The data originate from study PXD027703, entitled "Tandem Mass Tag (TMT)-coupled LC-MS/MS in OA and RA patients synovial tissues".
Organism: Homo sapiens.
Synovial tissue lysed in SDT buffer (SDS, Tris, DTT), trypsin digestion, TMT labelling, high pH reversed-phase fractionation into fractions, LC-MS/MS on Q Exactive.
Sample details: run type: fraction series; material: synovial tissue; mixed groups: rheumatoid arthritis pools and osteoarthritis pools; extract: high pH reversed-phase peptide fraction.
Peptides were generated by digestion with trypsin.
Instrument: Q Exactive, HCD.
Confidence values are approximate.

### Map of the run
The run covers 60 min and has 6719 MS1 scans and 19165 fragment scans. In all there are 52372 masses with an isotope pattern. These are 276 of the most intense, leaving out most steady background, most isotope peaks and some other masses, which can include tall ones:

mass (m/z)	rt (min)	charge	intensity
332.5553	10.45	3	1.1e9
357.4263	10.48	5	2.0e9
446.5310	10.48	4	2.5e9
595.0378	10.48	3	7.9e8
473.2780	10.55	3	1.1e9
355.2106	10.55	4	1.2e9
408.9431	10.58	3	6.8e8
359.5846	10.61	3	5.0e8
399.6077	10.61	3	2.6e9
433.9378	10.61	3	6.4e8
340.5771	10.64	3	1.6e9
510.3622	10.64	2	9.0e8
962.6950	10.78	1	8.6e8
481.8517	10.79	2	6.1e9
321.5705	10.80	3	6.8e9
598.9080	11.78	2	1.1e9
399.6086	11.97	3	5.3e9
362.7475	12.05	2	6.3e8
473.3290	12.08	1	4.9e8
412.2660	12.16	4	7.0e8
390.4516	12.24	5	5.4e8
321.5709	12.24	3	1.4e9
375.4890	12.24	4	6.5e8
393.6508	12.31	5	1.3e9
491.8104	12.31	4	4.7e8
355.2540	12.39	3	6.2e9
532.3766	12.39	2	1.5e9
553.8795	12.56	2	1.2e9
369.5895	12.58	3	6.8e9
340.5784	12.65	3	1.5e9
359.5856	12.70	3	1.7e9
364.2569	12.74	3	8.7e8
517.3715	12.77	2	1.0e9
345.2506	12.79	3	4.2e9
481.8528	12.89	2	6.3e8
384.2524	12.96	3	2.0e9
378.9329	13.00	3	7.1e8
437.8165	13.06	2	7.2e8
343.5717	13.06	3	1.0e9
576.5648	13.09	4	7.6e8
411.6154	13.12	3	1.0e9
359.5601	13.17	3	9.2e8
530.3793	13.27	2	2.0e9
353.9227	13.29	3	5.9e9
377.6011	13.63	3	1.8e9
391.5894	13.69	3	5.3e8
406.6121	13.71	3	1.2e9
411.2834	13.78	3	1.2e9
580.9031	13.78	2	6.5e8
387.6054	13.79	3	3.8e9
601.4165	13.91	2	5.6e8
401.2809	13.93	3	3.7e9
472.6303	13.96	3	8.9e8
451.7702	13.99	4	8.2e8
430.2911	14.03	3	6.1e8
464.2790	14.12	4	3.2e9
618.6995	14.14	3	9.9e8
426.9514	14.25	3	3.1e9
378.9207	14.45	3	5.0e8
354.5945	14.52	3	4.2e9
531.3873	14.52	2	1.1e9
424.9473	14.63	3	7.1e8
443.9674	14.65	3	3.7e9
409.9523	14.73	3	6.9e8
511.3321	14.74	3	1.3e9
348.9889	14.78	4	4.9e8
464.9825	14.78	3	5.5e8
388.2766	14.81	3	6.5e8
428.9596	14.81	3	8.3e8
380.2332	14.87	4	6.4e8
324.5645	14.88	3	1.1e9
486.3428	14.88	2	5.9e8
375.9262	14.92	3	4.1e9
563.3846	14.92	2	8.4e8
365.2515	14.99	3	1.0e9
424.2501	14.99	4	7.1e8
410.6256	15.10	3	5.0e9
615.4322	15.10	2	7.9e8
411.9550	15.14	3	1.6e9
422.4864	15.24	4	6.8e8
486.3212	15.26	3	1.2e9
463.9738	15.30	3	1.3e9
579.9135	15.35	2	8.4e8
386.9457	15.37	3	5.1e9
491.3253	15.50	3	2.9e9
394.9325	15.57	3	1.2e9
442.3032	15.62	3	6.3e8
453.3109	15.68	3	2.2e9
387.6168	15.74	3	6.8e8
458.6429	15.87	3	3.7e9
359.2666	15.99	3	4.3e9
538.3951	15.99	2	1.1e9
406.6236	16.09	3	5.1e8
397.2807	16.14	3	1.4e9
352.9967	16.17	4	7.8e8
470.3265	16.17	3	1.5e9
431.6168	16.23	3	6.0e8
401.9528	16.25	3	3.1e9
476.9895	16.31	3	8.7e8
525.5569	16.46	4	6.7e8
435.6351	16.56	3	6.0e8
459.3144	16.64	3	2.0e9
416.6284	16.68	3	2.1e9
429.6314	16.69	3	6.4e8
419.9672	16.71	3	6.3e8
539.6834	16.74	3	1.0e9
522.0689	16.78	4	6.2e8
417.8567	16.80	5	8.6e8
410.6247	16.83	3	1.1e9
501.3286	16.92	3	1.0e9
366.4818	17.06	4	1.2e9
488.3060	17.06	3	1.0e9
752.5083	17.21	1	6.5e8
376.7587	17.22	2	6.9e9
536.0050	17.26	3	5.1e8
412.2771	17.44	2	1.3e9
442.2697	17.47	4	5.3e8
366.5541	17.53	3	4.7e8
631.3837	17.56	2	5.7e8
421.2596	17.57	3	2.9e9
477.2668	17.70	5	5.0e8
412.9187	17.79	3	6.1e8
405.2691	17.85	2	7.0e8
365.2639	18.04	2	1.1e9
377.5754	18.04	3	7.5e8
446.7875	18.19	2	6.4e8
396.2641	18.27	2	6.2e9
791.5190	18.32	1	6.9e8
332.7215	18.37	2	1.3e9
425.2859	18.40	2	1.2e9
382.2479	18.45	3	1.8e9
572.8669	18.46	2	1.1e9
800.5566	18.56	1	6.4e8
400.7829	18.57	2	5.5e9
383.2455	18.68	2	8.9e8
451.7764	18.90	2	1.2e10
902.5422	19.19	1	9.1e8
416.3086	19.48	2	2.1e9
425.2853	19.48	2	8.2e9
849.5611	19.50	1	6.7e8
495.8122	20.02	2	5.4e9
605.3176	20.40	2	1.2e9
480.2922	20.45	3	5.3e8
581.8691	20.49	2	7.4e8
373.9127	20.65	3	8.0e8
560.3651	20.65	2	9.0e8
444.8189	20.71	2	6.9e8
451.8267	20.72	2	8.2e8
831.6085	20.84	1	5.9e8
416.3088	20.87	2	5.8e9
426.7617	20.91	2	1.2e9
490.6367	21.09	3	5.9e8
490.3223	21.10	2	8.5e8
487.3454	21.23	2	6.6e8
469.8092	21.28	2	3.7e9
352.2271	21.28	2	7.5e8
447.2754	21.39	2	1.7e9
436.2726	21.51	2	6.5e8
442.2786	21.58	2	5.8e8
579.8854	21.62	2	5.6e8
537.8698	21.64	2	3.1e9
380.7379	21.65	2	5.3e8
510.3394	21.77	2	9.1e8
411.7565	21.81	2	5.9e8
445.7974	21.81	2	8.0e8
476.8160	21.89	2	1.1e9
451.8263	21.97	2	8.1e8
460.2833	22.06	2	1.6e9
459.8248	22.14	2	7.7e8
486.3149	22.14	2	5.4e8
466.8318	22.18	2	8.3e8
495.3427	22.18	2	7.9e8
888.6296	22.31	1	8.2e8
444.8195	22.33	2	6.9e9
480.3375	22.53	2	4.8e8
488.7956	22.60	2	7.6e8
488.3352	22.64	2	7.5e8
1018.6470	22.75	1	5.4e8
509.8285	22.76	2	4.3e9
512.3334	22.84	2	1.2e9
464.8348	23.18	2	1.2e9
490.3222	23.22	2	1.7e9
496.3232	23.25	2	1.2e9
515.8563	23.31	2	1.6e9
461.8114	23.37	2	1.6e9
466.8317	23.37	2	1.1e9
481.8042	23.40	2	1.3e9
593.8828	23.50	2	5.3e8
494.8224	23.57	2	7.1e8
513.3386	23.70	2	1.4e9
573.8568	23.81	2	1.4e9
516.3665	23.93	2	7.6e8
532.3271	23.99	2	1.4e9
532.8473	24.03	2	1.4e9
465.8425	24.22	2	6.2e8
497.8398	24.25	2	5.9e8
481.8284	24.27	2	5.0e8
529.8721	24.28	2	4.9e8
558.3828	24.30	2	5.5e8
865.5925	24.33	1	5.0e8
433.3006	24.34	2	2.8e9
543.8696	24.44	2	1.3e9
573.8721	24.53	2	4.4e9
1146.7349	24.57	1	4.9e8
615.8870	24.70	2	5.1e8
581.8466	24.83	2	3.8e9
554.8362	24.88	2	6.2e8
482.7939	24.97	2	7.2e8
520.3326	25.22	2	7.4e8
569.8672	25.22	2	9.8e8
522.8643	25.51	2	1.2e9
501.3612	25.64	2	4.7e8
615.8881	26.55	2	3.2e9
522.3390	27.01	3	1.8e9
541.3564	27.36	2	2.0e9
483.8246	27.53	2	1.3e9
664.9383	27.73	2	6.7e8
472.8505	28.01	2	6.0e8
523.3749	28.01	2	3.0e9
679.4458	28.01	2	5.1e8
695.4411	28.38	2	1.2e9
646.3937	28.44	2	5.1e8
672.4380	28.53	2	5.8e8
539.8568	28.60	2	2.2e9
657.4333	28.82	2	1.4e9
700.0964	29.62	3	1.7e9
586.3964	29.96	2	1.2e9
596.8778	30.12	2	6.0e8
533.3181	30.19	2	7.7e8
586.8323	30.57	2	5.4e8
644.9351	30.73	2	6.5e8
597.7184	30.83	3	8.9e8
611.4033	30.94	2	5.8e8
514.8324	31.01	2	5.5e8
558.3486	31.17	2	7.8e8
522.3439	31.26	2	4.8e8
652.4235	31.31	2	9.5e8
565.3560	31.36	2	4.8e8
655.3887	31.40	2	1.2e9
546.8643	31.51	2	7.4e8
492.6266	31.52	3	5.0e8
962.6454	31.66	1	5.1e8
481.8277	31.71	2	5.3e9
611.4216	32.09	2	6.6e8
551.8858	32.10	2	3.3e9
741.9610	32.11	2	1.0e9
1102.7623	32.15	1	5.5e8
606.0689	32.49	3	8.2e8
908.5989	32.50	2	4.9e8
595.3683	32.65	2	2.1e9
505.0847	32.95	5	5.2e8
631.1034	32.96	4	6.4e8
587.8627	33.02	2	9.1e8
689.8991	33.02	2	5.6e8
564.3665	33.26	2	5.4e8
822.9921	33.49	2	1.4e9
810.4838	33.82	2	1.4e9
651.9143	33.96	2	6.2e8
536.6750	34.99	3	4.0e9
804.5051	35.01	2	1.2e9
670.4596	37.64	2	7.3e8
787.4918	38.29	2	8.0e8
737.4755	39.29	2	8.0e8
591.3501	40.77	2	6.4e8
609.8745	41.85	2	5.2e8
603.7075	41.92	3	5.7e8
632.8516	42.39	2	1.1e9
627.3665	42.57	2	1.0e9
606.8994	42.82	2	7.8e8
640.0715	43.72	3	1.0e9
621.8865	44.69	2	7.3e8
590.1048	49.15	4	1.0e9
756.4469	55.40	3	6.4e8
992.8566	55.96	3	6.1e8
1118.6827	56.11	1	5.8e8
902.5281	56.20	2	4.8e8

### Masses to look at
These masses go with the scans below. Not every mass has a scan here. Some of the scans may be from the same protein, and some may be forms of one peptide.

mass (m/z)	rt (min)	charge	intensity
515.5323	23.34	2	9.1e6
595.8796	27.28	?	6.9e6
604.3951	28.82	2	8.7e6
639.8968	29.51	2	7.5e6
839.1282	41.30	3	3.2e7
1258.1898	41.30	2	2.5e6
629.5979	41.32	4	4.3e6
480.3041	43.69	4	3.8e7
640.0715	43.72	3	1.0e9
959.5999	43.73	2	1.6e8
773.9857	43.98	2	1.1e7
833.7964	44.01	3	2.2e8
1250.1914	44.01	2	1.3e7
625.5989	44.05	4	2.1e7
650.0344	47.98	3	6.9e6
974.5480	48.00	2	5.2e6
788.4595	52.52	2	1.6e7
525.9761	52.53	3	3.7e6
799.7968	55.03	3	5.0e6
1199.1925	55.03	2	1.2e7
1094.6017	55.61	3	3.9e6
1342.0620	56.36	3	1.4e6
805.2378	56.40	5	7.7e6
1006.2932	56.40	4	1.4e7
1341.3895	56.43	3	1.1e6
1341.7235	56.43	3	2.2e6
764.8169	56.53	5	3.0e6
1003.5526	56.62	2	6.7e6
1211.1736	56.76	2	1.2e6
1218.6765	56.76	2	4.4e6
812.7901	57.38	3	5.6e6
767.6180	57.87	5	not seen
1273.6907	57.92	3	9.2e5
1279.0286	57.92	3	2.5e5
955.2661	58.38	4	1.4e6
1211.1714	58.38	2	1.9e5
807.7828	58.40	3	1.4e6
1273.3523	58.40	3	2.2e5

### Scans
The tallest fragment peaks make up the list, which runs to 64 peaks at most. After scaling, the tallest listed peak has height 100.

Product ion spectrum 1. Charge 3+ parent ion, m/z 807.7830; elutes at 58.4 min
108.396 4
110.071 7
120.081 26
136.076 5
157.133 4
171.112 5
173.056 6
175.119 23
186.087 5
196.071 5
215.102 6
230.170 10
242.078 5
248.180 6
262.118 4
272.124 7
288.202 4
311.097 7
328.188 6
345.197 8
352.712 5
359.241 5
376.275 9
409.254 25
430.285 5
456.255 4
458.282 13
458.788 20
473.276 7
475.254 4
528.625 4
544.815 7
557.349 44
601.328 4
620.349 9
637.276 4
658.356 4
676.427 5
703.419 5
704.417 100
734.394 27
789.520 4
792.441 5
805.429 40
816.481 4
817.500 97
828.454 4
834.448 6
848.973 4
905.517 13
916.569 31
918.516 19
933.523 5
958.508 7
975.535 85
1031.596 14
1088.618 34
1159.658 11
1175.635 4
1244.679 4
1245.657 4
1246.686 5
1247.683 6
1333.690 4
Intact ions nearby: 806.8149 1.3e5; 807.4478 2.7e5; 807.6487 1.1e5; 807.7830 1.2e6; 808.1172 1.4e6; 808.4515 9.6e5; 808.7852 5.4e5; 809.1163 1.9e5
Proposed peptide: [+229.1629]-DIVFLVDGSSALGLANFNAIR
Certainty: high
Peaks accounted for: b4+ at 704.417, b5+ at 817.500, y9+ at 975.535, b3+ at 557.349, y7+ at 805.429, b8+ at 1088.618, b6+ at 916.569, y6+ at 734.394, imm. F at 120.081, y1+ at 175.119, y8+ at 918.516, b7+ at 1031.596, b2+ at 458.282, y11+ at 1159.658, cleaved tag at 230.170, y5+ at 620.349, b1+ at 345.197, internal-VDG at 272.124, y10++ at 544.815, y9-NH3+ at 958.508, internal-VD at 215.102, internal-DG at 173.056, internal-LVD at 328.188, y12+ isotope at 1247.683, y3+ at 359.241, y12+ at 1246.686, a4+ at 676.427, a2+ at 430.285, internal-AN at 186.087, internal-LG at 171.112, b10-H2O+ at 1244.679, y2+ at 288.202, internal-FLVD at 475.254, y4-NH3+ at 456.255, internal-NF at 262.118, y13-H2O++ at 658.356

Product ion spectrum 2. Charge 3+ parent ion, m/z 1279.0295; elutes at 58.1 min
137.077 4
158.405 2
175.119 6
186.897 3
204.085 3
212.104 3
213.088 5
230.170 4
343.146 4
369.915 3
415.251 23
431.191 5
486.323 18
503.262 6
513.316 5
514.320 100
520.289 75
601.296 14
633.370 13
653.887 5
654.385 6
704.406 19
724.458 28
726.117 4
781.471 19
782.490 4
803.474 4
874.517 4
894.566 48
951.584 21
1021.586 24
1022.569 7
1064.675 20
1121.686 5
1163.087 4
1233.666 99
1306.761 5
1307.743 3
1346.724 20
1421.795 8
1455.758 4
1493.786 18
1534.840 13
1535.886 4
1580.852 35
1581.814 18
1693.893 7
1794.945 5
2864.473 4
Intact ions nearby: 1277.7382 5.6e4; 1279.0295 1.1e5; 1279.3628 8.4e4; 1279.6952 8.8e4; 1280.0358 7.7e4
Proposed peptide: [+229.1629]-GGAVPIGIGIGNADITEM[+15.9949]QTISFIPDFAVAIPTFR with an M+1 precursor
Certainty: fairly high
Peaks accounted for: b4+ at 514.320, y11+ at 1233.666, y4+ at 520.289, b8+ at 894.566, y14+ at 1580.852, b6+ at 724.458, y9+ at 1021.586, b3+ at 415.251, b9+ at 951.584, b10+ at 1064.675, y6+ at 704.406, b7+ at 781.471, a4+ at 486.323, internal-PDFAVA at 601.296, y5+ at 633.370, b14+ at 1421.795, y1+ at 175.119, y4-NH3+ at 503.262, b11+ at 1121.686, b13+ at 1306.761, internal-PDFA at 431.191, internal-PD at 213.088, cleaved tag at 230.170, y8+ at 874.517, y7+ at 803.474

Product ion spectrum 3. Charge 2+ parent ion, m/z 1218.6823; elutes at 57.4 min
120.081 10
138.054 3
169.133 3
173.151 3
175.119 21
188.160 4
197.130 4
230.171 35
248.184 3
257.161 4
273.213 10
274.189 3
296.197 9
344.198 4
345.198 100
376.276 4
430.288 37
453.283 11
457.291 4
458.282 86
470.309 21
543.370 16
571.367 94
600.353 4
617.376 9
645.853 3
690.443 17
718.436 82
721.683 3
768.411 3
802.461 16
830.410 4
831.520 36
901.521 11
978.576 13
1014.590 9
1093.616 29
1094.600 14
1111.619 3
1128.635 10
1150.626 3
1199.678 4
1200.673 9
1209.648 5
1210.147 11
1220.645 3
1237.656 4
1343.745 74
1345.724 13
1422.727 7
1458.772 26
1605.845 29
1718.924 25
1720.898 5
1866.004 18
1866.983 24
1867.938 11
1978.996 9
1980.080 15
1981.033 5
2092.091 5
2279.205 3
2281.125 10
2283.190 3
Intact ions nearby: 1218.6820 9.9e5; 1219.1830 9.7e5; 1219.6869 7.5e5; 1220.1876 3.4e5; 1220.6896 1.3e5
Proposed peptide: [+229.1629]-DILFLFDGSANLVGQFPVVR
Certainty: high
Peaks accounted for: b1+ at 345.198, b3+ at 571.367, b2+ at 458.282, b4+ at 718.436, y13+ at 1343.745, a2+ at 430.288, b5+ at 831.520, cleaved tag at 230.171, y15+ at 1605.845, b7+ at 1093.616, y14+ at 1458.772, y16+ at 1718.924, y4+ at 470.309, y1+ at 175.119, y17+ at 1866.004, a4+ at 690.443, a3+ at 543.370, y7+ at 802.461, b6+ at 978.576, parent-NH3++ at 1210.147, y8+ at 901.521, y4-NH3+ at 453.283, y10+ at 1128.635, imm. F at 120.081, y5+ at 617.376, y9+ at 1014.590, internal-PVV at 296.197, b11+ at 1422.727, y11++ at 600.353, y11+ at 1199.678, y2-NH3+ at 257.161, b9+ at 1237.656, internal-PV at 197.130, internal-FPV at 344.198, b8+ at 1150.626, y2+ at 274.189, y10-NH3+ at 1111.619, internal-PV-CO at 169.133

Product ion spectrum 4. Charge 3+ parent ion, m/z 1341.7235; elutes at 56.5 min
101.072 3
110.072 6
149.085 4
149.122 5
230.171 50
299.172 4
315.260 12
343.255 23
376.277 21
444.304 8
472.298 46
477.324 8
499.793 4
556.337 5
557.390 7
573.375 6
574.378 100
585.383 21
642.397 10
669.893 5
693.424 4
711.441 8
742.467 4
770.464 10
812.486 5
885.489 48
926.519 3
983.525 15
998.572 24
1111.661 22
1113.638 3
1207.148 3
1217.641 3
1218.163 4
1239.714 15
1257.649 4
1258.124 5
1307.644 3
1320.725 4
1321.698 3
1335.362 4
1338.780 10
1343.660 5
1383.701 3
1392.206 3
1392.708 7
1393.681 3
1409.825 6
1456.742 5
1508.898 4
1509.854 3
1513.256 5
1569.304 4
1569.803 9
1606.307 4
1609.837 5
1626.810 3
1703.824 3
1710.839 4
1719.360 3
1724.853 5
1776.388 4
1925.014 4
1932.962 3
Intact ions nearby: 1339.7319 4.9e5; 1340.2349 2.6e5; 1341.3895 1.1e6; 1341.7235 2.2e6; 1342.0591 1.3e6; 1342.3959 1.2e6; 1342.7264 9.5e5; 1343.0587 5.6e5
Proposed peptide: [+229.1629]-LEIGQDLIQVAVAQ[+0.9840]YADTVRPEFYFNTHPTK[+229.1629]
Certainty: low
Runners-up: [+229.1629]-LEIGQDLIQVAVAQYADTVRPEFYFNTHPTK[+229.1629] with an M+1 precursor [very low]
Fragments explained for the first candidate: y3+ at 574.378, cleaved tag at 230.171, b6+ at 885.489, b2+ at 472.298, b7+ at 998.572, b1+ at 343.255, b8+ at 1111.661, b3+ at 585.383, y1+ at 376.277, b9+ at 1239.714, y14++ at 983.525, a1+ at 315.260, b5+ at 770.464, b4+ at 642.397, b10+ at 1338.780, y25++ at 1569.803, a2+ at 444.304, y2+ at 477.324, y4+ at 711.441, a3+ at 557.390, y22++ at 1392.708, imm. H at 110.072, b11+ at 1409.825, y23++ at 1456.742, y11+ at 1609.837, y5+ at 812.486, y19++ at 1258.124, b12+ at 1508.898, a5+ at 742.467, b26++ at 1606.307, b22++ at 1320.725, y4-H2O+ at 693.424, internal-IGQ at 299.172, imm. Q at 101.072, y6+ at 926.519, y20++ at 1307.644

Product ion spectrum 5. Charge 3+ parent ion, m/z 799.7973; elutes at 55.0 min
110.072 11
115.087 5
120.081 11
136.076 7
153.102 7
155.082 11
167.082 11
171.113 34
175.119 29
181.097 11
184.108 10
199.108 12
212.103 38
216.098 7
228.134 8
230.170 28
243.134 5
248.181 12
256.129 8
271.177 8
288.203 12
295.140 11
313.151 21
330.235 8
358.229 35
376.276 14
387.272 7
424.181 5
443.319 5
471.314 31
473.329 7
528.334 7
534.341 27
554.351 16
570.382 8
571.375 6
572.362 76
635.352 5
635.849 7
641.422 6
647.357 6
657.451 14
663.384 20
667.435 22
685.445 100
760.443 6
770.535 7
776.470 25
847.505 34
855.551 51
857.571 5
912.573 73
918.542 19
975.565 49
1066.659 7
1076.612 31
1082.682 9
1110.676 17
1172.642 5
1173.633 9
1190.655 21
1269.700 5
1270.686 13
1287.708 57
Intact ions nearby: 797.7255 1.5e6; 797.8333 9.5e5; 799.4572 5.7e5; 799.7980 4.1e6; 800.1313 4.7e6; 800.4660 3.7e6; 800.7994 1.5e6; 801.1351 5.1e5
Proposed peptide: [+229.1629]-QLTLLGGPTPNTGAALEFVLR
Certainty: high
Peaks accounted for: b4+ at 685.445, b3+ at 572.362, b7+ at 912.573, y12+ at 1287.708, b6+ at 855.551, y9+ at 975.565, internal-PN at 212.103, b1+ at 358.229, y7+ at 847.505, internal-LG at 171.113, y10+ at 1076.612, b2+ at 471.314, y1+ at 175.119, cleaved tag at 230.170, y4+ at 534.341, y6+ at 776.470, b4-H2O+ at 667.435, y11+ at 1190.655, internal-TPN at 313.151, y5+ at 663.384, y8+ at 918.542, b9+ at 1110.676, b3-H2O+ at 554.351, a4+ at 657.451, y12-NH3+ at 1270.686, y2+ at 288.203, internal-PT at 199.108, internal-TPN-H2O at 295.140, internal-PT-H2O at 181.097, internal-GP at 155.082, imm. F at 120.081, internal-PN-CO at 184.108, y11-NH3+ at 1173.633, a9+ at 1082.682, a1+ at 330.235, y2-NH3+ at 271.177, internal-LGG at 228.134, internal-GPT at 256.129, internal-NT at 216.098, y3+ at 387.272, y12-NH3++ at 635.849, a2+ at 443.319, y12-H2O++ at 635.352, y12-H2O+ at 1269.700, internal-LE at 243.134, y11-H2O+ at 1172.642

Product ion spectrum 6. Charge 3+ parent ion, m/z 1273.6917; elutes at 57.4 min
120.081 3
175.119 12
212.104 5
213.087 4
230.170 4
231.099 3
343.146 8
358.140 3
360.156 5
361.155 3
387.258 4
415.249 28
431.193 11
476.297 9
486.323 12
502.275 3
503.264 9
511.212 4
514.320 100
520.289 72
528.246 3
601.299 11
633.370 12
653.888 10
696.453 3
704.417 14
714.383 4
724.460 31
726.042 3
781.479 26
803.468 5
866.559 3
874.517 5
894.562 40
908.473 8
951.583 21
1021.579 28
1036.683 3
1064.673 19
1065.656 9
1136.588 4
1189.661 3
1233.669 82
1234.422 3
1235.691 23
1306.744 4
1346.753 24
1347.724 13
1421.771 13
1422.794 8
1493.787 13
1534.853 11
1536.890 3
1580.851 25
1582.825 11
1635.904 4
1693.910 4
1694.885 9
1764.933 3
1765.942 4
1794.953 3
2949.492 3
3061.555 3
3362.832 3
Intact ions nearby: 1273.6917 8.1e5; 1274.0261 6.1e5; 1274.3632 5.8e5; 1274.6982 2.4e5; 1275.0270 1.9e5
Proposed peptide: [+229.1629]-GGAVPIGIGIGNADITEMQTISFIPDFAVAIPTFR with an M+1 precursor
Certainty: fairly high
Peaks accounted for: b4+ at 514.320, y11+ at 1233.669, y4+ at 520.289, b8+ at 894.562, b6+ at 724.460, y9+ at 1021.579, b3+ at 415.249, b7+ at 781.479, y14+ at 1580.851, y12+ at 1346.753, b9+ at 951.583, b10+ at 1064.673, y6+ at 704.417, y13+ at 1493.787, b14+ at 1421.771, a4+ at 486.323, y5+ at 633.370, y1+ at 175.119, internal-PDFAVA at 601.299, internal-PDFA at 431.193, b15+ at 1534.853, y4-NH3+ at 503.264, internal-MQT-H2O at 343.146, y8+ at 874.517, internal-PDF at 360.156, y7+ at 803.468, b13+ at 1306.744, y10+ at 1136.588, internal-PD at 213.087, a3+ at 387.258, y15+ at 1693.910, cleaved tag at 230.170, b16+ at 1635.904, internal-MQT at 361.155, y16+ at 1794.953, imm. F at 120.081, y4-H2O+ at 502.275, internal-TE at 231.099

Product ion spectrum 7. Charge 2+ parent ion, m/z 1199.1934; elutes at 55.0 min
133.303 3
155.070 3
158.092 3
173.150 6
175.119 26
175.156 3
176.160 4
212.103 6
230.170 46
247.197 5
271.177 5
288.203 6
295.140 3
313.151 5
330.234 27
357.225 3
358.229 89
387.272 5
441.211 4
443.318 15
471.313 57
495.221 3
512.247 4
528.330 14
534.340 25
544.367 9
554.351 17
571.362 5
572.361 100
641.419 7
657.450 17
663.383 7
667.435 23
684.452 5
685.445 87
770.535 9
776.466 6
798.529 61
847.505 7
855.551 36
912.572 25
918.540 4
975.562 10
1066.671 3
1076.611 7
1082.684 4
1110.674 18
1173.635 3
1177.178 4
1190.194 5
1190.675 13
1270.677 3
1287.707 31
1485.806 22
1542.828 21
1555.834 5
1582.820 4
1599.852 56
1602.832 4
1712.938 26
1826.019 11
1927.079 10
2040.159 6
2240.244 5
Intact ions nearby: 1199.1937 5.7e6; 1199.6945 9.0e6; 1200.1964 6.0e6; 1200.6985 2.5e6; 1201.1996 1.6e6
Same neutral mass as scan 5, at another charge and at about the same time. The peaks in common include scan 5's y4+, y5+, y6+, y7+, y8+, y9+, y10+ and y12+.
Proposed peptide: [+229.1629]-QLTLLGGPTPNTGAALEFVLR
Certainty: high
Peaks accounted for: b3+ at 572.361, b1+ at 358.229, b4+ at 685.445, b5+ at 798.529, b2+ at 471.313, y16+ at 1599.852, cleaved tag at 230.170, b6+ at 855.551, y12+ at 1287.707, a1+ at 330.234, y1+ at 175.119, y17+ at 1712.938, b7+ at 912.572, y4+ at 534.340, b4-H2O+ at 667.435, y14+ at 1485.806, y15+ at 1542.828, b9+ at 1110.674, a4+ at 657.450, b3-H2O+ at 554.351, a2+ at 443.318, y18+ at 1826.019, y19+ at 1927.079, y9+ at 975.562, a3+ at 544.367, a5+ at 770.535, y10+ at 1076.611, y7+ at 847.505, y5+ at 663.383, y2+ at 288.203, y20+ at 2040.159, y6+ at 776.466, internal-PN at 212.103, internal-TPN at 313.151, y2-NH3+ at 271.177, y3+ at 387.272, parent-H2O++ at 1190.194, internal-PNTGAA at 512.247, a9+ at 1082.684, y8+ at 918.540, internal-PNTGA at 441.211, y16-NH3+ at 1582.820, internal-TPN-H2O at 295.140, y12-NH3+ at 1270.677, y1-NH3+ at 158.092, y11-NH3+ at 1173.635

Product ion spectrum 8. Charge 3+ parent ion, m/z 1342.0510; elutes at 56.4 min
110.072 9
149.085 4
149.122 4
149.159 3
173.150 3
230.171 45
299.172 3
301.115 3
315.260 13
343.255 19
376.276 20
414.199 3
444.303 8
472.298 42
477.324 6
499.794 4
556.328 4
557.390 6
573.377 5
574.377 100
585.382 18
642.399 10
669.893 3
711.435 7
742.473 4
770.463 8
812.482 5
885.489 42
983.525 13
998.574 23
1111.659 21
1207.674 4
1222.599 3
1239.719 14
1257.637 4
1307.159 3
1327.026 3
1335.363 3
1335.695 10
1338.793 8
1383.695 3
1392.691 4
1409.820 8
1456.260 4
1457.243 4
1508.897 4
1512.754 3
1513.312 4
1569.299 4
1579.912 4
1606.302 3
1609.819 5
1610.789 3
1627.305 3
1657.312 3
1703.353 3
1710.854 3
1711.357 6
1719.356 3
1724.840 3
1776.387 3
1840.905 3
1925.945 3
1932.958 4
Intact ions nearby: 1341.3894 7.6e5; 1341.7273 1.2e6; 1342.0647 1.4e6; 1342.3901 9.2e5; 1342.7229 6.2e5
Proposed peptide: [+229.1629]-LEIGQDLIQVAVAQYADTVRPEFYFNTHPTK[+229.1629] with an M+2 precursor
Certainty: fairly high
Peaks accounted for: y3+ at 574.377, cleaved tag at 230.171, b6+ at 885.489, b2+ at 472.298, b7+ at 998.574, b8+ at 1111.659, y1+ at 376.276, b1+ at 343.255, b3+ at 585.382, b9+ at 1239.719, y14++ at 983.525, a1+ at 315.260, b4+ at 642.399, imm. H at 110.072, b5+ at 770.463, a2+ at 444.303, b11+ at 1409.820, b10+ at 1338.793, y4+ at 711.435, a3+ at 557.390, y2+ at 477.324, y5+ at 812.482, y11+ at 1609.819, b12+ at 1508.897, y23++ at 1456.260, y19++ at 1257.637, b13+ at 1579.912, internal-IGQD at 414.199, internal-IGQ at 299.172, y20++ at 1307.159, internal-GQD at 301.115

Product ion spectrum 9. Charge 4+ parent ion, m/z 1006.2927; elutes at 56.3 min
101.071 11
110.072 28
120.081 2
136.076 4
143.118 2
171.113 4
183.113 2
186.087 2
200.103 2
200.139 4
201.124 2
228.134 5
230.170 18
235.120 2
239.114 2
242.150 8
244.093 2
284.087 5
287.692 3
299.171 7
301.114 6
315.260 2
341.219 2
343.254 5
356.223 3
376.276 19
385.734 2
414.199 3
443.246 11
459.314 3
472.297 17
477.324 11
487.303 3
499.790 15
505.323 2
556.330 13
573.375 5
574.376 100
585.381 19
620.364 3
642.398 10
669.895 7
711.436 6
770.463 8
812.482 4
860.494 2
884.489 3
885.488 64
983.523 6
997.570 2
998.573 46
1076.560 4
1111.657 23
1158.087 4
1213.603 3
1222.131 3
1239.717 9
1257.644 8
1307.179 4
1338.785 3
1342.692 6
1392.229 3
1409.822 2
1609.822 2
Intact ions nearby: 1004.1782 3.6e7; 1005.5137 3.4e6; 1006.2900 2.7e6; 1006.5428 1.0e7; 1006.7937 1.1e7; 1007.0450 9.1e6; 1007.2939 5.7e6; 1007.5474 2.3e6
Proposed peptide: [+229.1629]-LEIGQDLIQVAVAQYADTVRPEFYFNTHPTK[+229.1629]
Certainty: high
Peaks accounted for: y3+ at 574.376, b6+ at 885.488, b7+ at 998.573, imm. H at 110.072, b8+ at 1111.657, b3+ at 585.381, y1+ at 376.276, cleaved tag at 230.170, b2+ at 472.297, imm. Q at 101.071, y2+ at 477.324, b4+ at 642.398, b9+ at 1239.717, internal-IQ at 242.150, y19++ at 1257.644, b5+ at 770.463, internal-IGQ at 299.171, y21++ at 1342.692, y14++ at 983.523, internal-GQD at 301.114, y4+ at 711.436, b1+ at 343.254, internal-QV at 228.134, y17++ at 1158.087, imm. Y at 136.076, y16++ at 1076.560, internal-IG at 171.113, internal-QV-CO at 200.139, y20++ at 1307.179, y5+ at 812.482, internal-IGQD at 414.199, y2-H2O+ at 459.314, y4++ at 356.223, y3++ at 287.692, y18-NH3++ at 1213.603, b10+ at 1338.785, y22++ at 1392.229, internal-GQ at 186.087, internal-QD at 244.093, internal-AQ at 200.103, a1+ at 315.260, imm. F at 120.081, b11+ at 1409.822, internal-TH at 239.114, internal-TV-H2O at 183.113, internal-TV at 201.124, internal-HP at 235.120, y11+ at 1609.822, internal-IG-CO at 143.118, internal-IQV at 341.219

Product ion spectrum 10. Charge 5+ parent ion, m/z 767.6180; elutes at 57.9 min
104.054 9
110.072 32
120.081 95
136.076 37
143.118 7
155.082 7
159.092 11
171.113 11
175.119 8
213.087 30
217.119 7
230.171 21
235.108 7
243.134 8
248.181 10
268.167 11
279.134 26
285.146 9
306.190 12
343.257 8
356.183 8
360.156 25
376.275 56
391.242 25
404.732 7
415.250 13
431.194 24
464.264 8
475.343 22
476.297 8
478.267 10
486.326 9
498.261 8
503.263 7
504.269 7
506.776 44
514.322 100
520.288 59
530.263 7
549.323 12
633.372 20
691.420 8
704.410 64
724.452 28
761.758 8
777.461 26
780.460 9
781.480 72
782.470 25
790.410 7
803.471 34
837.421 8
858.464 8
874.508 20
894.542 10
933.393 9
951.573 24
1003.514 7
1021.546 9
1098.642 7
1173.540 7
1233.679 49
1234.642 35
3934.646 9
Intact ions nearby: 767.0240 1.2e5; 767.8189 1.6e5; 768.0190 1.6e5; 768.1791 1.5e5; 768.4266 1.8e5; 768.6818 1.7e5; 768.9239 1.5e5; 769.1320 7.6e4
Proposed peptide: [+229.1629]-GGAVPIGIGIGNADITEM[+15.9949]QTISFIPDFAVAIPTFR
Certainty: fairly high
Peaks accounted for: b4+ at 514.322, imm. F at 120.081, b7+ at 781.480, y6+ at 704.410, y4+ at 520.288, y11+ at 1233.679, y7+ at 803.471, internal-PD at 213.087, b6+ at 724.452, internal-PDF at 360.156, b9+ at 951.573, internal-PDFA at 431.194, cleaved tag at 230.171, y5+ at 633.372, y8+ at 874.508, b3+ at 415.250, internal-AV at 171.113, internal-AVP at 268.167, imm. M at 104.054, a4+ at 486.326, y1+ at 175.119, internal-AV-CO at 143.118, internal-PDFAV at 530.263, internal-SF at 235.108, y4-NH3+ at 503.263

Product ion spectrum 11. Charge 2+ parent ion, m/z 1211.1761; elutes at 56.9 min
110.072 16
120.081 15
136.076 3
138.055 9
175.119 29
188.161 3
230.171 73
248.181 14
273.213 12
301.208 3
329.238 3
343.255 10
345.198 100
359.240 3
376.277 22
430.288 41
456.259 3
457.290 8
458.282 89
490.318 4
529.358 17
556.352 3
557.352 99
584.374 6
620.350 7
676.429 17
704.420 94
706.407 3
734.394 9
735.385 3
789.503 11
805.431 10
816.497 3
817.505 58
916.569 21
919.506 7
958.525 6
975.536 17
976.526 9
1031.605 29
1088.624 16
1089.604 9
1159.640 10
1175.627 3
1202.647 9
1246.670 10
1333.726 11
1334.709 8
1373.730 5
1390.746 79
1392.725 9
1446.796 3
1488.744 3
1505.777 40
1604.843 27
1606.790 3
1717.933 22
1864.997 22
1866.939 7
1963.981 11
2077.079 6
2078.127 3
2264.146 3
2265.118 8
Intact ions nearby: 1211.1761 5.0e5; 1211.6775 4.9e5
The same neutral mass as scan 1, at another charge. Shared peaks include scan 1's b7+, b8+, y1+, y3+, y5+, y6+, y7+ and y9+.
Proposed peptide: [+229.1629]-DIVFLVDGSSALGLANFNAIR
Certainty: high
Peaks accounted for: b1+ at 345.198, b3+ at 557.352, b4+ at 704.420, b2+ at 458.282, y14+ at 1390.746, cleaved tag at 230.171, b5+ at 817.505, a2+ at 430.288, y15+ at 1505.777, y1+ at 175.119, b7+ at 1031.605, y16+ at 1604.843, y18+ at 1864.997, y17+ at 1717.933, b6+ at 916.569, a3+ at 529.358, a4+ at 676.429, y9+ at 975.536, b8+ at 1088.624, imm. F at 120.081, b11+ at 1333.726, y7+ at 805.431, parent-NH3++ at 1202.647, y6+ at 734.394, y5+ at 620.350, y14-NH3+ at 1373.730, y4-NH3+ at 456.259, y15-NH3+ at 1488.744, y3+ at 359.240, b12+ at 1446.796

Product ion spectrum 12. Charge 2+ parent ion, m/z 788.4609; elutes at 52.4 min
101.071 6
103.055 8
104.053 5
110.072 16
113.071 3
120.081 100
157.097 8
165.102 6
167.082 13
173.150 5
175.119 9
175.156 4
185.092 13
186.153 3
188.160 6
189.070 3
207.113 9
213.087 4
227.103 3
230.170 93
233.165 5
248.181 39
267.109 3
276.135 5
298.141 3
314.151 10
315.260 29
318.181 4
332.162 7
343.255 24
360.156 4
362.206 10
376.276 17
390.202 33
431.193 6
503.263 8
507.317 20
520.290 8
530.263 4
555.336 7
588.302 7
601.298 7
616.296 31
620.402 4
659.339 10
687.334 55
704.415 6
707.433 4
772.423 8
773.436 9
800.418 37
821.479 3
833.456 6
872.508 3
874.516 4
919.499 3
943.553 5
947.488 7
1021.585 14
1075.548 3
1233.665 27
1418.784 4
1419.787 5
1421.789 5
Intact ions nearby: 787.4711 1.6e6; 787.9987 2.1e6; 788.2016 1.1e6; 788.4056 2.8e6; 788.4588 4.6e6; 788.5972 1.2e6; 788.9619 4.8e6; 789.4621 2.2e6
Against scan 10, this peptide measures about 2258.15 Da lighter. Recurring here: scan 10's y1+, y4+, y6+, y8+ and y11+.
Proposed peptide: [+229.1629]-IPDFAVAIPTFR
Certainty: high
Peaks accounted for: imm. F at 120.081, cleaved tag at 230.170, a1+ at 315.260, y11+ at 1233.665, b1+ at 343.255, y9+ at 1021.585, b5+ at 773.436, y1+ at 175.119, y4+ at 520.290, y4-NH3+ at 503.263, internal-PDFAVA at 601.298, b3+ at 555.336, y6+ at 704.415, internal-PDFA at 431.193, b7+ at 943.553, internal-PDF at 360.156, internal-PDFAV at 530.263, internal-FAV at 318.181, y8+ at 874.516, b6+ at 872.508

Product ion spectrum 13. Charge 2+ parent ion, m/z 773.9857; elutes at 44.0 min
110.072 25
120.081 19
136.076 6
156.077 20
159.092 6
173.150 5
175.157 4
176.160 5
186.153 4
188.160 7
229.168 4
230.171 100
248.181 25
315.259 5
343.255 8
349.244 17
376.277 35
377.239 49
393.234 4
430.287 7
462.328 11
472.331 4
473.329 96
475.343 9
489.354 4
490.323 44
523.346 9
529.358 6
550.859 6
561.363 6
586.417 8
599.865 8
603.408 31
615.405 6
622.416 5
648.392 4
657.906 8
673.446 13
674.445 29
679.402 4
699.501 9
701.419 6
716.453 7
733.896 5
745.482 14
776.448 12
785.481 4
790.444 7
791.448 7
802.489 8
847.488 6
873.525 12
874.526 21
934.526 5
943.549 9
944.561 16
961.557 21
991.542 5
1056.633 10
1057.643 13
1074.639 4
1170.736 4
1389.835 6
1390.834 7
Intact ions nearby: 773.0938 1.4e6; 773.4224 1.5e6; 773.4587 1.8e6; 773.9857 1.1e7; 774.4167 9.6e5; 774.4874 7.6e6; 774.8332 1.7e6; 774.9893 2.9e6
Proposed peptide: [+229.1629]-FILAAESLPK[+229.1629]
Certainty: high
Peaks accounted for: cleaved tag at 230.171, y2+ at 473.329, b1+ at 377.239, b2+ at 490.323, y1+ at 376.277, b3+ at 603.408, b4+ at 674.445, b6+ at 874.526, b7+ at 961.557, imm. F at 120.081, a1+ at 349.244, y7+ at 944.561, b5+ at 745.482, y4+ at 673.446, y8+ at 1057.643, y6+ at 873.525, a2+ at 462.328, b8-H2O+ at 1056.633, b7-H2O+ at 943.549, y5+ at 802.489, y3+ at 586.417, b8+ at 1074.639, y5-NH3++ at 393.234, y9+ at 1170.736

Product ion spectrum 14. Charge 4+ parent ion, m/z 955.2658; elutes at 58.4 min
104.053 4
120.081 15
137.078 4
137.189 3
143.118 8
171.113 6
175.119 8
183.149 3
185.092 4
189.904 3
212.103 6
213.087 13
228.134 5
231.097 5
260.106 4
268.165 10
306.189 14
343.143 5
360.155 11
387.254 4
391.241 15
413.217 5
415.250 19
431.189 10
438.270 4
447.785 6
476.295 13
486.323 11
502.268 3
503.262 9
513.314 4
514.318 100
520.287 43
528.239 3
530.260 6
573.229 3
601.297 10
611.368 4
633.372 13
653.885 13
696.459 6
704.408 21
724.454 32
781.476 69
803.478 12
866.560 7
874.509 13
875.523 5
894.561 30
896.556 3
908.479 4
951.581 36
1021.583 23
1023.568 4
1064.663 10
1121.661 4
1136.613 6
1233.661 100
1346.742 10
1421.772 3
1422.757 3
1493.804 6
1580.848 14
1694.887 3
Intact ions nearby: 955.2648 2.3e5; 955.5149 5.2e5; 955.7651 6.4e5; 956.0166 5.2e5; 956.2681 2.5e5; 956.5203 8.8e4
Relative to scan 10, this peptide measures about 16.02 Da lighter. Recurring here: scan 10's b9+, y1+, y4+, y5+, y6+, y7+, y8+ and y11+.
Proposed peptide: [+229.1629]-GGAVPIGIGIGNADITEMQTISFIPDFAVAIPTFR
Certainty: high
Peaks accounted for: b4+ at 514.318, y11+ at 1233.661, b7+ at 781.476, y4+ at 520.287, b9+ at 951.581, b6+ at 724.454, b8+ at 894.561, y9+ at 1021.583, y6+ at 704.408, b3+ at 415.250, imm. F at 120.081, y14+ at 1580.848, y5+ at 633.372, internal-PD at 213.087, y8+ at 874.509, y7+ at 803.478, internal-PDF at 360.155, a4+ at 486.323, internal-PDFA at 431.189, y12+ at 1346.742, internal-PDFAVA at 601.297, b10+ at 1064.663, internal-AVP at 268.165, y4-NH3+ at 503.262, internal-AV-CO at 143.118, y1+ at 175.119, a8+ at 866.560, internal-AV at 171.113, y13+ at 1493.804, a6+ at 696.459, internal-PDFAV at 530.260, y10+ at 1136.613, internal-GAV at 228.134, internal-TE at 231.097, internal-MQ at 260.106, imm. M at 104.053, a3+ at 387.254, internal-PD-CO at 185.092, b5+ at 611.368, internal-PIGIG at 438.270

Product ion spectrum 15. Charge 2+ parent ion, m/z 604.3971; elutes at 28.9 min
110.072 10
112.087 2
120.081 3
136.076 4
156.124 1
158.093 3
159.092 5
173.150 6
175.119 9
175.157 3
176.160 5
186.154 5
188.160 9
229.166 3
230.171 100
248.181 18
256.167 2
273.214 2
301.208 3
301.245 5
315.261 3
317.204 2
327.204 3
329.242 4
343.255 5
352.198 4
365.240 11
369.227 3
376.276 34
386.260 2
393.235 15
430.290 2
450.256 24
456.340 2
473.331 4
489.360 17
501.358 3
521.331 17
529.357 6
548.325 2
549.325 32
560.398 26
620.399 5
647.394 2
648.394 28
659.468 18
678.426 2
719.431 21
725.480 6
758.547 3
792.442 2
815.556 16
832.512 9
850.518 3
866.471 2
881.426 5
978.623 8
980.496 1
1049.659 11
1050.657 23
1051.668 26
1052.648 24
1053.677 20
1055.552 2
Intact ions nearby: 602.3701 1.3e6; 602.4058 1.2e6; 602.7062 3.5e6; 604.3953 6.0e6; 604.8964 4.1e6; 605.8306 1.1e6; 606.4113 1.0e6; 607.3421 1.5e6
Proposed peptide: [+229.1629]-YGVVALK[+229.1629]
Certainty: high
Peaks accounted for: cleaved tag at 230.171, y1+ at 376.276, b3+ at 549.325, b4+ at 648.394, y3+ at 560.398, b2+ at 450.256, b5+ at 719.431, y4+ at 659.468, a3+ at 521.331, y2+ at 489.360, y6+ at 815.556, b1+ at 393.235, a1+ at 365.240, b6+ at 832.512, a4+ at 620.399, imm. Y at 136.076, internal-GVVA at 327.204, internal-GVV at 256.167

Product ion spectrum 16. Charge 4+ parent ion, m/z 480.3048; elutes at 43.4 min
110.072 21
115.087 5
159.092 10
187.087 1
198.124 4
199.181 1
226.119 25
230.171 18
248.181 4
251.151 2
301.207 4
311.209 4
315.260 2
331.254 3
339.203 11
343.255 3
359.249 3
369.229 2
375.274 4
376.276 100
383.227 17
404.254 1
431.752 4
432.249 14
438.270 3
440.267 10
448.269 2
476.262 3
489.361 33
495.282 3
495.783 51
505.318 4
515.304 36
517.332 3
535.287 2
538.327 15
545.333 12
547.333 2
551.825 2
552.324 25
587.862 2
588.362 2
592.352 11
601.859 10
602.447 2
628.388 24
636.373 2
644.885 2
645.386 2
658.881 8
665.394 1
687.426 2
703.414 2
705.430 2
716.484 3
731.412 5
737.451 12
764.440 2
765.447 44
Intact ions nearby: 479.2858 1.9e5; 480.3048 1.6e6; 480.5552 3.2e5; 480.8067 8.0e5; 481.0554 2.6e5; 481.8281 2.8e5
Proposed peptide: [+229.1629]-IGDLHPQIVNLLK[+229.1629]
Certainty: high
Peaks accounted for: y1+ at 376.276, b7++ at 495.783, b5+ at 765.447, b3+ at 515.304, y2+ at 489.361, internal-PQ at 226.119, b8++ at 552.324, b4+ at 628.388, imm. H at 110.072, cleaved tag at 230.171, b5++ at 383.227, a5+ at 737.451, internal-PQI at 339.203, b9++ at 601.859, b10++ at 658.881, b6++ at 431.752, internal-PQ-CO at 198.124, y1-NH3+ at 359.249, b1+ at 343.255, internal-PQIV at 438.270, y4+ at 716.484, internal-LHPQ at 476.262, y3+ at 602.447, internal-LH at 251.151, a1+ at 315.260

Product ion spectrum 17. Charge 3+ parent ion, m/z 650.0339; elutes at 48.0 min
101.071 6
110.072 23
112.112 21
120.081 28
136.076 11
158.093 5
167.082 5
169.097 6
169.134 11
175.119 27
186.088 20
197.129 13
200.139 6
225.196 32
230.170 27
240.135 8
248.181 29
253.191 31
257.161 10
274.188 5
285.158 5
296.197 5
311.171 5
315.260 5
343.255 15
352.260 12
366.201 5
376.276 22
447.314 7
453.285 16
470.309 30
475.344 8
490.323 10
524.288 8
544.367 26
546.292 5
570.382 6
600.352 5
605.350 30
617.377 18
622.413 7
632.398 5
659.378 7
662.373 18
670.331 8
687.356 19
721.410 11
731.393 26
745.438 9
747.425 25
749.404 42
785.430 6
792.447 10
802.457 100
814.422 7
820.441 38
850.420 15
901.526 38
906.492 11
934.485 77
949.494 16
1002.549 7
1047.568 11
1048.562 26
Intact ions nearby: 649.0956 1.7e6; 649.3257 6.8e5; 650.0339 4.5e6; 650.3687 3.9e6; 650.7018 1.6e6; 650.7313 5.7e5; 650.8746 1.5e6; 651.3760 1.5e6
Compared with scan 3, this peptide measures about 488.27 Da lighter. Shared peaks include scan 3's y1+, y2+, y4+, y5+, y7+, y8+ and y11++. Shifted by that mass: scan 3's b5+ to 343.255 (b1+ here), b7+ to 605.350 (b3+ here).
Proposed peptide: [+229.1629]-LFDGSANLVGQFPVVR
Certainty: high
Peaks accounted for: y7+ at 802.457, b7+ at 934.485, b5+ at 749.404, y8+ at 901.526, b6+ at 820.441, y4+ at 470.309, b3+ at 605.350, imm. F at 120.081, y1+ at 175.119, cleaved tag at 230.170, b5-H2O+ at 731.393, internal-AN at 186.088, y5+ at 617.377, b4+ at 662.373, y4-NH3+ at 453.285, b1+ at 343.255, internal-PV at 197.129, internal-PV-CO at 169.134, a7+ at 906.492, b8+ at 1047.568, a5+ at 721.410, y2-NH3+ at 257.161, b2+ at 490.323, a6+ at 792.447, y6+ at 745.438, y7-NH3+ at 785.430, imm. Q at 101.071, y11++ at 600.352, internal-VGQ at 285.158, y1-NH3+ at 158.093, y2+ at 274.188, internal-PVV at 296.197, a1+ at 315.260

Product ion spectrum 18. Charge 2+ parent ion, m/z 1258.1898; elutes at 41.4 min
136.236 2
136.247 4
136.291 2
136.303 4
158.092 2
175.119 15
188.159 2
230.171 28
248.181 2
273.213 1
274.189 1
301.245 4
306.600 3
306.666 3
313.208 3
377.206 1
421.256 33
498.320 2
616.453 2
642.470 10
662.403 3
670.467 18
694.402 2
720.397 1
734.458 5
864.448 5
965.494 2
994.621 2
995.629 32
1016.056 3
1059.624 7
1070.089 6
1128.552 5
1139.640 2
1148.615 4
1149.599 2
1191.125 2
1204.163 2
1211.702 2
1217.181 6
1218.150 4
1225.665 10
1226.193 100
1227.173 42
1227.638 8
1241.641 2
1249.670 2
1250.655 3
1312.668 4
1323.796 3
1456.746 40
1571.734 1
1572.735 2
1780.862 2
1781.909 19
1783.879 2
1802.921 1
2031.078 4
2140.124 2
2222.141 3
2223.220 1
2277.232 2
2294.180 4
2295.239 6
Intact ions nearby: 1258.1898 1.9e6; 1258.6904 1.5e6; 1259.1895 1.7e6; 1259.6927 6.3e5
Proposed peptide: [+229.1629]-M[+15.9949]K[+229.1629]PLDGSALYTGSALDFVR
Certainty: high
Peaks accounted for: y14+ at 1456.746, y3+ at 421.256, b5-CH4SO+ at 995.629, cleaved tag at 230.171, y17+ at 1781.909, b2-CH4SO+ at 670.467, y1+ at 175.119, b5+ at 1059.624, y18++ at 1070.089, y10+ at 1128.552, y8+ at 864.448, b2+ at 734.458, y12+ at 1312.668, b9-CH4SO+ at 1323.796, b18-CH4SO+ at 2277.232, y1-NH3+ at 158.092, y9+ at 965.494, y11+ at 1241.641, b9++ at 694.402, parent-NH3++ at 1249.670, b1+ at 377.206, y2+ at 274.189, y6+ at 720.397

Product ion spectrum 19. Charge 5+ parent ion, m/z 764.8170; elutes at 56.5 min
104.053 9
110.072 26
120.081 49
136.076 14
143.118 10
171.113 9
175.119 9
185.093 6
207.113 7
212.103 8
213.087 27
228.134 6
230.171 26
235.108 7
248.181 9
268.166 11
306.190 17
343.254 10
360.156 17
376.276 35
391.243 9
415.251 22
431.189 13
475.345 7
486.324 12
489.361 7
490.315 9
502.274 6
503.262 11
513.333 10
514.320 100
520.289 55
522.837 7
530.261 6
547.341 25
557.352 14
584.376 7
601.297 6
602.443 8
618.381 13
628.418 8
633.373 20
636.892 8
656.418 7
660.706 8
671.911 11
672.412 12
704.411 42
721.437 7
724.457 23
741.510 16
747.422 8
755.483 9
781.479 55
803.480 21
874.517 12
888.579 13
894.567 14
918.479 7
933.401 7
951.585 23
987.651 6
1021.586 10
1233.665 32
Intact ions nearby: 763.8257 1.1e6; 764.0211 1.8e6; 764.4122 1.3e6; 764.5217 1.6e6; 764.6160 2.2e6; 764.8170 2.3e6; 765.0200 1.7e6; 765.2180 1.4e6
Proposed peptide: [+229.1629]-GGAVPIGIGIGNADITEMQTISFIPDFAVAIPTFR with an M+2 precursor
Certainty: fairly high
Peaks accounted for: b4+ at 514.320, y4+ at 520.289, b7+ at 781.479, imm. F at 120.081, y6+ at 704.411, y11+ at 1233.665, internal-PD at 213.087, cleaved tag at 230.171, b6+ at 724.457, b9+ at 951.585, b3+ at 415.251, y7+ at 803.480, y5+ at 633.373, internal-PDF at 360.156, b8+ at 894.567, a4+ at 486.324, y8+ at 874.517, internal-AVP at 268.166, y4-NH3+ at 503.262, internal-AV-CO at 143.118, y9+ at 1021.586, internal-AV at 171.113, y1+ at 175.119, imm. M at 104.053, internal-SF-CO at 207.113, internal-SF at 235.108, internal-PD-CO at 185.093, internal-PDFAVA at 601.297, internal-PDFAV at 530.261, y4-H2O+ at 502.274, internal-GAV at 228.134

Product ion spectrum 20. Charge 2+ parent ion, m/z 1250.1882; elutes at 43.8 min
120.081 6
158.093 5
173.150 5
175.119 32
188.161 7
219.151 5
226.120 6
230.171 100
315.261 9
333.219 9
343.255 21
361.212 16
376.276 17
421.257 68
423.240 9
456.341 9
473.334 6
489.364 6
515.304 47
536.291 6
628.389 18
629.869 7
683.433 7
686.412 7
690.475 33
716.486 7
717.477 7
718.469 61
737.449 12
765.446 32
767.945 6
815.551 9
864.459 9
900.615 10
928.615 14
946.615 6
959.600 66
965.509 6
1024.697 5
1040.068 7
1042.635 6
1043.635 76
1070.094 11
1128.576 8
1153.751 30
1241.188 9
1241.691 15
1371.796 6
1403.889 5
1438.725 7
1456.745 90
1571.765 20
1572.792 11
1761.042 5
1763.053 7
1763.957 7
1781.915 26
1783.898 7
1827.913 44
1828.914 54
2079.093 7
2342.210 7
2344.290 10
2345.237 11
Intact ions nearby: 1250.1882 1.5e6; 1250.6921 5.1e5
Relative to scan 18, the neutral mass is about 16.00 Da lighter. Recurring here: that scan's y1+, y3+, y8+, y9+, y10+, y14+, y17+ and y18++. Moved by the same mass, divided by the ion's charge: scan 18's b1+ to 361.212, b2+ to 718.469, b5+ to 1043.635, b9++ to 686.412.
Proposed peptide: [+229.1629]-MK[+229.1629]PLDGSALYTGSALDFVR
Certainty: high
Peaks accounted for: cleaved tag at 230.171, y14+ at 1456.745, b5+ at 1043.635, y3+ at 421.257, b2+ at 718.469, a2+ at 690.475, y1+ at 175.119, y17+ at 1781.915, y15+ at 1571.765, b1+ at 361.212, parent-NH3++ at 1241.691, b4+ at 928.615, y18++ at 1070.094, a4+ at 900.615, y8+ at 864.459, a1+ at 333.219, parent-H2O++ at 1241.188, y10+ at 1128.576, b16++ at 1040.068, internal-K[+229.1629]PLD at 683.433, y14-H2O+ at 1438.725, b9++ at 686.412, b10++ at 767.945, y4+ at 536.291, y9+ at 965.509, b9+ at 1371.796, imm. F at 120.081, y1-NH3+ at 158.093

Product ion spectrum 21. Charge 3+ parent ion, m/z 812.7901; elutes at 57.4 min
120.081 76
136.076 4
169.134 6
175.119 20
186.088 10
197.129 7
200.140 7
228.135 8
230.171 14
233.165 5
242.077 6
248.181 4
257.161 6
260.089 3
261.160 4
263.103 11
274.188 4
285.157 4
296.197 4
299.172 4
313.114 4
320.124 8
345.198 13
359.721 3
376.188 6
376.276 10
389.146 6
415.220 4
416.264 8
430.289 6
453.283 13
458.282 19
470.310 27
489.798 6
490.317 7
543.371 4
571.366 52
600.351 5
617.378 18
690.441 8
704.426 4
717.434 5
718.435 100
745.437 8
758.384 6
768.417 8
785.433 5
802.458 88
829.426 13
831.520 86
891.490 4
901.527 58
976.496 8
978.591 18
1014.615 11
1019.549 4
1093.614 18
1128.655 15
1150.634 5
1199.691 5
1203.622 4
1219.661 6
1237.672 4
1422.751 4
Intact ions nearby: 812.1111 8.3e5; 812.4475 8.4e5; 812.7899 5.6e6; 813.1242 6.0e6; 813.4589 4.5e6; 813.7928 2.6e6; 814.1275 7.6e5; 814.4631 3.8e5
Same neutral mass as scan 3, at another charge and at about the same time. Recurring here: that scan's y2+, y4+, y5+, y7+, y8+, y10+, y11+ and y11++.
Proposed peptide: [+229.1629]-DILFLFDGSANLVGQFPVVR
Certainty: high
Peaks accounted for: b4+ at 718.435, y7+ at 802.458, b5+ at 831.520, imm. F at 120.081, y8+ at 901.527, b3+ at 571.366, y4+ at 470.310, y1+ at 175.119, b2+ at 458.282, b7+ at 1093.614, y5+ at 617.378, b6+ at 978.591, y10+ at 1128.655, cleaved tag at 230.171, y4-NH3+ at 453.283, b1+ at 345.198, internal-FD at 263.103, y9+ at 1014.615, internal-AN at 186.088, y6+ at 745.437, internal-NL at 228.135, a4+ at 690.441, internal-FDG at 320.124, internal-PV at 197.129, internal-NL-CO at 200.140, internal-DGS-H2O at 242.077, a2+ at 430.289, y2-NH3+ at 257.161, b9-H2O+ at 1219.661, internal-PV-CO at 169.134, internal-LFD at 376.188, y11++ at 600.351, internal-LF-CO at 233.165, b8+ at 1150.634, y7-NH3+ at 785.433, y11+ at 1199.691, internal-PVV at 296.197, b11+ at 1422.751, internal-LF at 261.160, internal-ANL at 299.172, b9+ at 1237.672, y2+ at 274.188, internal-VGQ at 285.157, a3+ at 543.371, internal-DGS at 260.089

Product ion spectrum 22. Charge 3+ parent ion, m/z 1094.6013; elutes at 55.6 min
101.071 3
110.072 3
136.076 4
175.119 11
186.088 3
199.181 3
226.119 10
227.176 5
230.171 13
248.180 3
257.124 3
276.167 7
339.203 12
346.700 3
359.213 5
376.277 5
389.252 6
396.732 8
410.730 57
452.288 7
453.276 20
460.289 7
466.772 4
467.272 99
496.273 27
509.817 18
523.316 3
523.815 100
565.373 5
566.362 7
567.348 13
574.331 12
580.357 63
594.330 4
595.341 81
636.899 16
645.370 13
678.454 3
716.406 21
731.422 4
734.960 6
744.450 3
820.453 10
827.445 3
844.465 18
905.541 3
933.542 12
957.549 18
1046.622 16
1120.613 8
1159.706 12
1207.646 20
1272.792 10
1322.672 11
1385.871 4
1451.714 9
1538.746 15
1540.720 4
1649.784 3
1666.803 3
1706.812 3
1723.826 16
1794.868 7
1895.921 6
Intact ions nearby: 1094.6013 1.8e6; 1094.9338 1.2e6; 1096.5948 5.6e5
Proposed peptide: [+229.1629]-EHVPQLLLLLTAGQSEDSYLQAANALTR with an M+1 precursor
Certainty: high
Peaks accounted for: b7++ at 523.815, b6++ at 467.272, b3+ at 595.341, b8++ at 580.357, b5++ at 410.730, b2+ at 496.273, y7+ at 716.406, y11+ at 1207.646, y8+ at 844.465, y9+ at 957.549, b9++ at 636.899, y16+ at 1723.826, b7+ at 1046.622, y14+ at 1538.746, y6+ at 645.370, cleaved tag at 230.171, a3+ at 567.348, b8+ at 1159.706, internal-PQL at 339.203, b6+ at 933.542, y5+ at 574.331, y12+ at 1322.672, y1+ at 175.119, b5+ at 820.453, b9+ at 1272.792, internal-PQ at 226.119, y13+ at 1451.714, y10+ at 1120.613, y2+ at 276.167, internal-PQLL at 452.288, y17+ at 1794.868, y4+ at 460.289, y18+ at 1895.921, y3+ at 389.252, b11-H2O++ at 734.960, internal-LL at 227.176, internal-PQLLL at 565.373, b1+ at 359.213, b10+ at 1385.871, imm. Y at 136.076, y15-NH3+ at 1649.784, y15+ at 1666.803, internal-GQ at 186.088, internal-LL-CO at 199.181, internal-AGQ at 257.124, b4++ at 346.700, imm. Q at 101.071, y8-NH3+ at 827.445, internal-PQLLLL at 678.454, y16-NH3+ at 1706.812, a6+ at 905.541, imm. H at 110.072

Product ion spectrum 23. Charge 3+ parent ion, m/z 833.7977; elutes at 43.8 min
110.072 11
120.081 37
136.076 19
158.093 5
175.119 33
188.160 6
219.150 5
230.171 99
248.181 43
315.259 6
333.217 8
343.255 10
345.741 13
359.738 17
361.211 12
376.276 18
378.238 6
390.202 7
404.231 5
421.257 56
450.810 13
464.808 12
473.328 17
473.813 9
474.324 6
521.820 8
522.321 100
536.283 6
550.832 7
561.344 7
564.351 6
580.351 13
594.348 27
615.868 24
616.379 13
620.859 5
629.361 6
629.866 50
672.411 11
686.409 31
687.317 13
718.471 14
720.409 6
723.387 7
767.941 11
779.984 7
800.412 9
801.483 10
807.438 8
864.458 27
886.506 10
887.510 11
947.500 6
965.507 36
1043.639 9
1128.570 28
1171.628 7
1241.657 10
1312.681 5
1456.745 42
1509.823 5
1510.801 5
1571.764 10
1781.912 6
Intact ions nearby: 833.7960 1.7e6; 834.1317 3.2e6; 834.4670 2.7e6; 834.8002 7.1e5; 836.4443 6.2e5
The same neutral mass as scan 20, at another charge and at about the same time. Recurring here: scan 20's y3+, y4+, y8+, y9+, y10+, y14+, y15+ and y17+.
Proposed peptide: [+229.1629]-MK[+229.1629]PLDGSALYTGSALDFVR
Certainty: high
Peaks accounted for: b5++ at 522.321, cleaved tag at 230.171, y3+ at 421.257, b8++ at 629.866, y14+ at 1456.745, imm. F at 120.081, y9+ at 965.507, y1+ at 175.119, b9++ at 686.409, y10+ at 1128.570, y8+ at 864.458, b7++ at 594.348, imm. Y at 136.076, b2++ at 359.738, b2+ at 718.471, b4++ at 464.808, b1+ at 361.211, b10++ at 767.941, y11+ at 1241.657, y15+ at 1571.764, b5+ at 1043.639, y7+ at 807.438, a1+ at 333.217, b6++ at 550.832, y17+ at 1781.912, y6+ at 720.409, y4+ at 536.283, y9-H2O+ at 947.500, b8-H2O++ at 620.859, y3-NH3+ at 404.231, y12+ at 1312.681, y1-NH3+ at 158.093

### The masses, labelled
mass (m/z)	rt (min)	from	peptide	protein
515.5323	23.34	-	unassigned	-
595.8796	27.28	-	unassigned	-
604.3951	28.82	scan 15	[+229.1629]-YGVVALK[+229.1629]	COL6A3
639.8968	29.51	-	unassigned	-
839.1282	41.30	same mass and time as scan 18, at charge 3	[+229.1629]-M[+15.9949]K[+229.1629]PLDGSALYTGSALDFVR	COL6A3
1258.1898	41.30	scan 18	[+229.1629]-M[+15.9949]K[+229.1629]PLDGSALYTGSALDFVR	COL6A3
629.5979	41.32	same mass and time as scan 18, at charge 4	[+229.1629]-M[+15.9949]K[+229.1629]PLDGSALYTGSALDFVR	COL6A3
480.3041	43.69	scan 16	[+229.1629]-IGDLHPQIVNLLK[+229.1629]	COL6A3
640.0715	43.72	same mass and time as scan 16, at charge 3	[+229.1629]-IGDLHPQIVNLLK[+229.1629]	COL6A3
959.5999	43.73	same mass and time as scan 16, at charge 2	[+229.1629]-IGDLHPQIVNLLK[+229.1629]	COL6A3
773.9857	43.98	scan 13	[+229.1629]-FILAAESLPK[+229.1629]	COL6A3
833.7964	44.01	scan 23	[+229.1629]-MK[+229.1629]PLDGSALYTGSALDFVR	COL6A3
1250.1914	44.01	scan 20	[+229.1629]-MK[+229.1629]PLDGSALYTGSALDFVR	COL6A3
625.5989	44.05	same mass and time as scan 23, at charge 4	[+229.1629]-MK[+229.1629]PLDGSALYTGSALDFVR	COL6A3
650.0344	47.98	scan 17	[+229.1629]-LFDGSANLVGQFPVVR	COL6A3
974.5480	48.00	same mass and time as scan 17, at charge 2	[+229.1629]-LFDGSANLVGQFPVVR	COL6A3
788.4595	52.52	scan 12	[+229.1629]-IPDFAVAIPTFR	COL6A3
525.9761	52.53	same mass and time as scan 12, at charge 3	[+229.1629]-IPDFAVAIPTFR	COL6A3
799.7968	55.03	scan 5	[+229.1629]-QLTLLGGPTPNTGAALEFVLR	COL6A3
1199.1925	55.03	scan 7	[+229.1629]-QLTLLGGPTPNTGAALEFVLR	COL6A3
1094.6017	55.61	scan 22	[+229.1629]-EHVPQLLLLLTAGQSEDSYLQAANALTR with an M+1 precursor	COL6A3
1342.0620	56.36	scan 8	[+229.1629]-LEIGQDLIQVAVAQYADTVRPEFYFNTHPTK[+229.1629] with an M+2 precursor	COL6A3
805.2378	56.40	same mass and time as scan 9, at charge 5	[+229.1629]-LEIGQDLIQVAVAQYADTVRPEFYFNTHPTK[+229.1629]	COL6A3
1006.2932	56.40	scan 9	[+229.1629]-LEIGQDLIQVAVAQYADTVRPEFYFNTHPTK[+229.1629]	COL6A3
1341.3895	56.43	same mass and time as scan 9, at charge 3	[+229.1629]-LEIGQDLIQVAVAQYADTVRPEFYFNTHPTK[+229.1629]	COL6A3
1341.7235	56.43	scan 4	[+229.1629]-LEIGQDLIQVAVAQ[+0.9840]YADTVRPEFYFNTHPTK[+229.1629] (uncertain)	COL6A3
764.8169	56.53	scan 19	[+229.1629]-GGAVPIGIGIGNADITEMQTISFIPDFAVAIPTFR with an M+2 precursor	COL6A3
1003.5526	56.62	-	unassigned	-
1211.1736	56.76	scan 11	[+229.1629]-DIVFLVDGSSALGLANFNAIR	COL6A3
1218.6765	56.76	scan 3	[+229.1629]-DILFLFDGSANLVGQFPVVR	COL6A3
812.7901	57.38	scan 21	[+229.1629]-DILFLFDGSANLVGQFPVVR	COL6A3
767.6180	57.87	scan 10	[+229.1629]-GGAVPIGIGIGNADITEM[+15.9949]QTISFIPDFAVAIPTFR	COL6A3
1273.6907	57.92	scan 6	[+229.1629]-GGAVPIGIGIGNADITEMQTISFIPDFAVAIPTFR with an M+1 precursor	COL6A3
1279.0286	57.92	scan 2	[+229.1629]-GGAVPIGIGIGNADITEM[+15.9949]QTISFIPDFAVAIPTFR with an M+1 precursor	COL6A3
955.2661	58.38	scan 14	[+229.1629]-GGAVPIGIGIGNADITEMQTISFIPDFAVAIPTFR	COL6A3
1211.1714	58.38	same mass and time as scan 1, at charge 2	[+229.1629]-DIVFLVDGSSALGLANFNAIR	COL6A3
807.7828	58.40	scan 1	[+229.1629]-DIVFLVDGSSALGLANFNAIR	COL6A3
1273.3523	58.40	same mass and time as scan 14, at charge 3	[+229.1629]-GGAVPIGIGIGNADITEMQTISFIPDFAVAIPTFR	COL6A3

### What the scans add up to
- Scans 1, 2, 3, 4, 5, 6, 7, 8, 9, 10, 11, 12, 13, 14, 15, 16, 17, 18, 19, 20, 21, 22 and 23: 12 peptides of Collagen alpha-3(VI) chain (COL6A3, P12111). These scans cover residues 364-370, 445-465, 475-505, 515-533, 741-768, 837-856, 992-1014, 1097-1117 and 1158-1192 of its 3177 residues.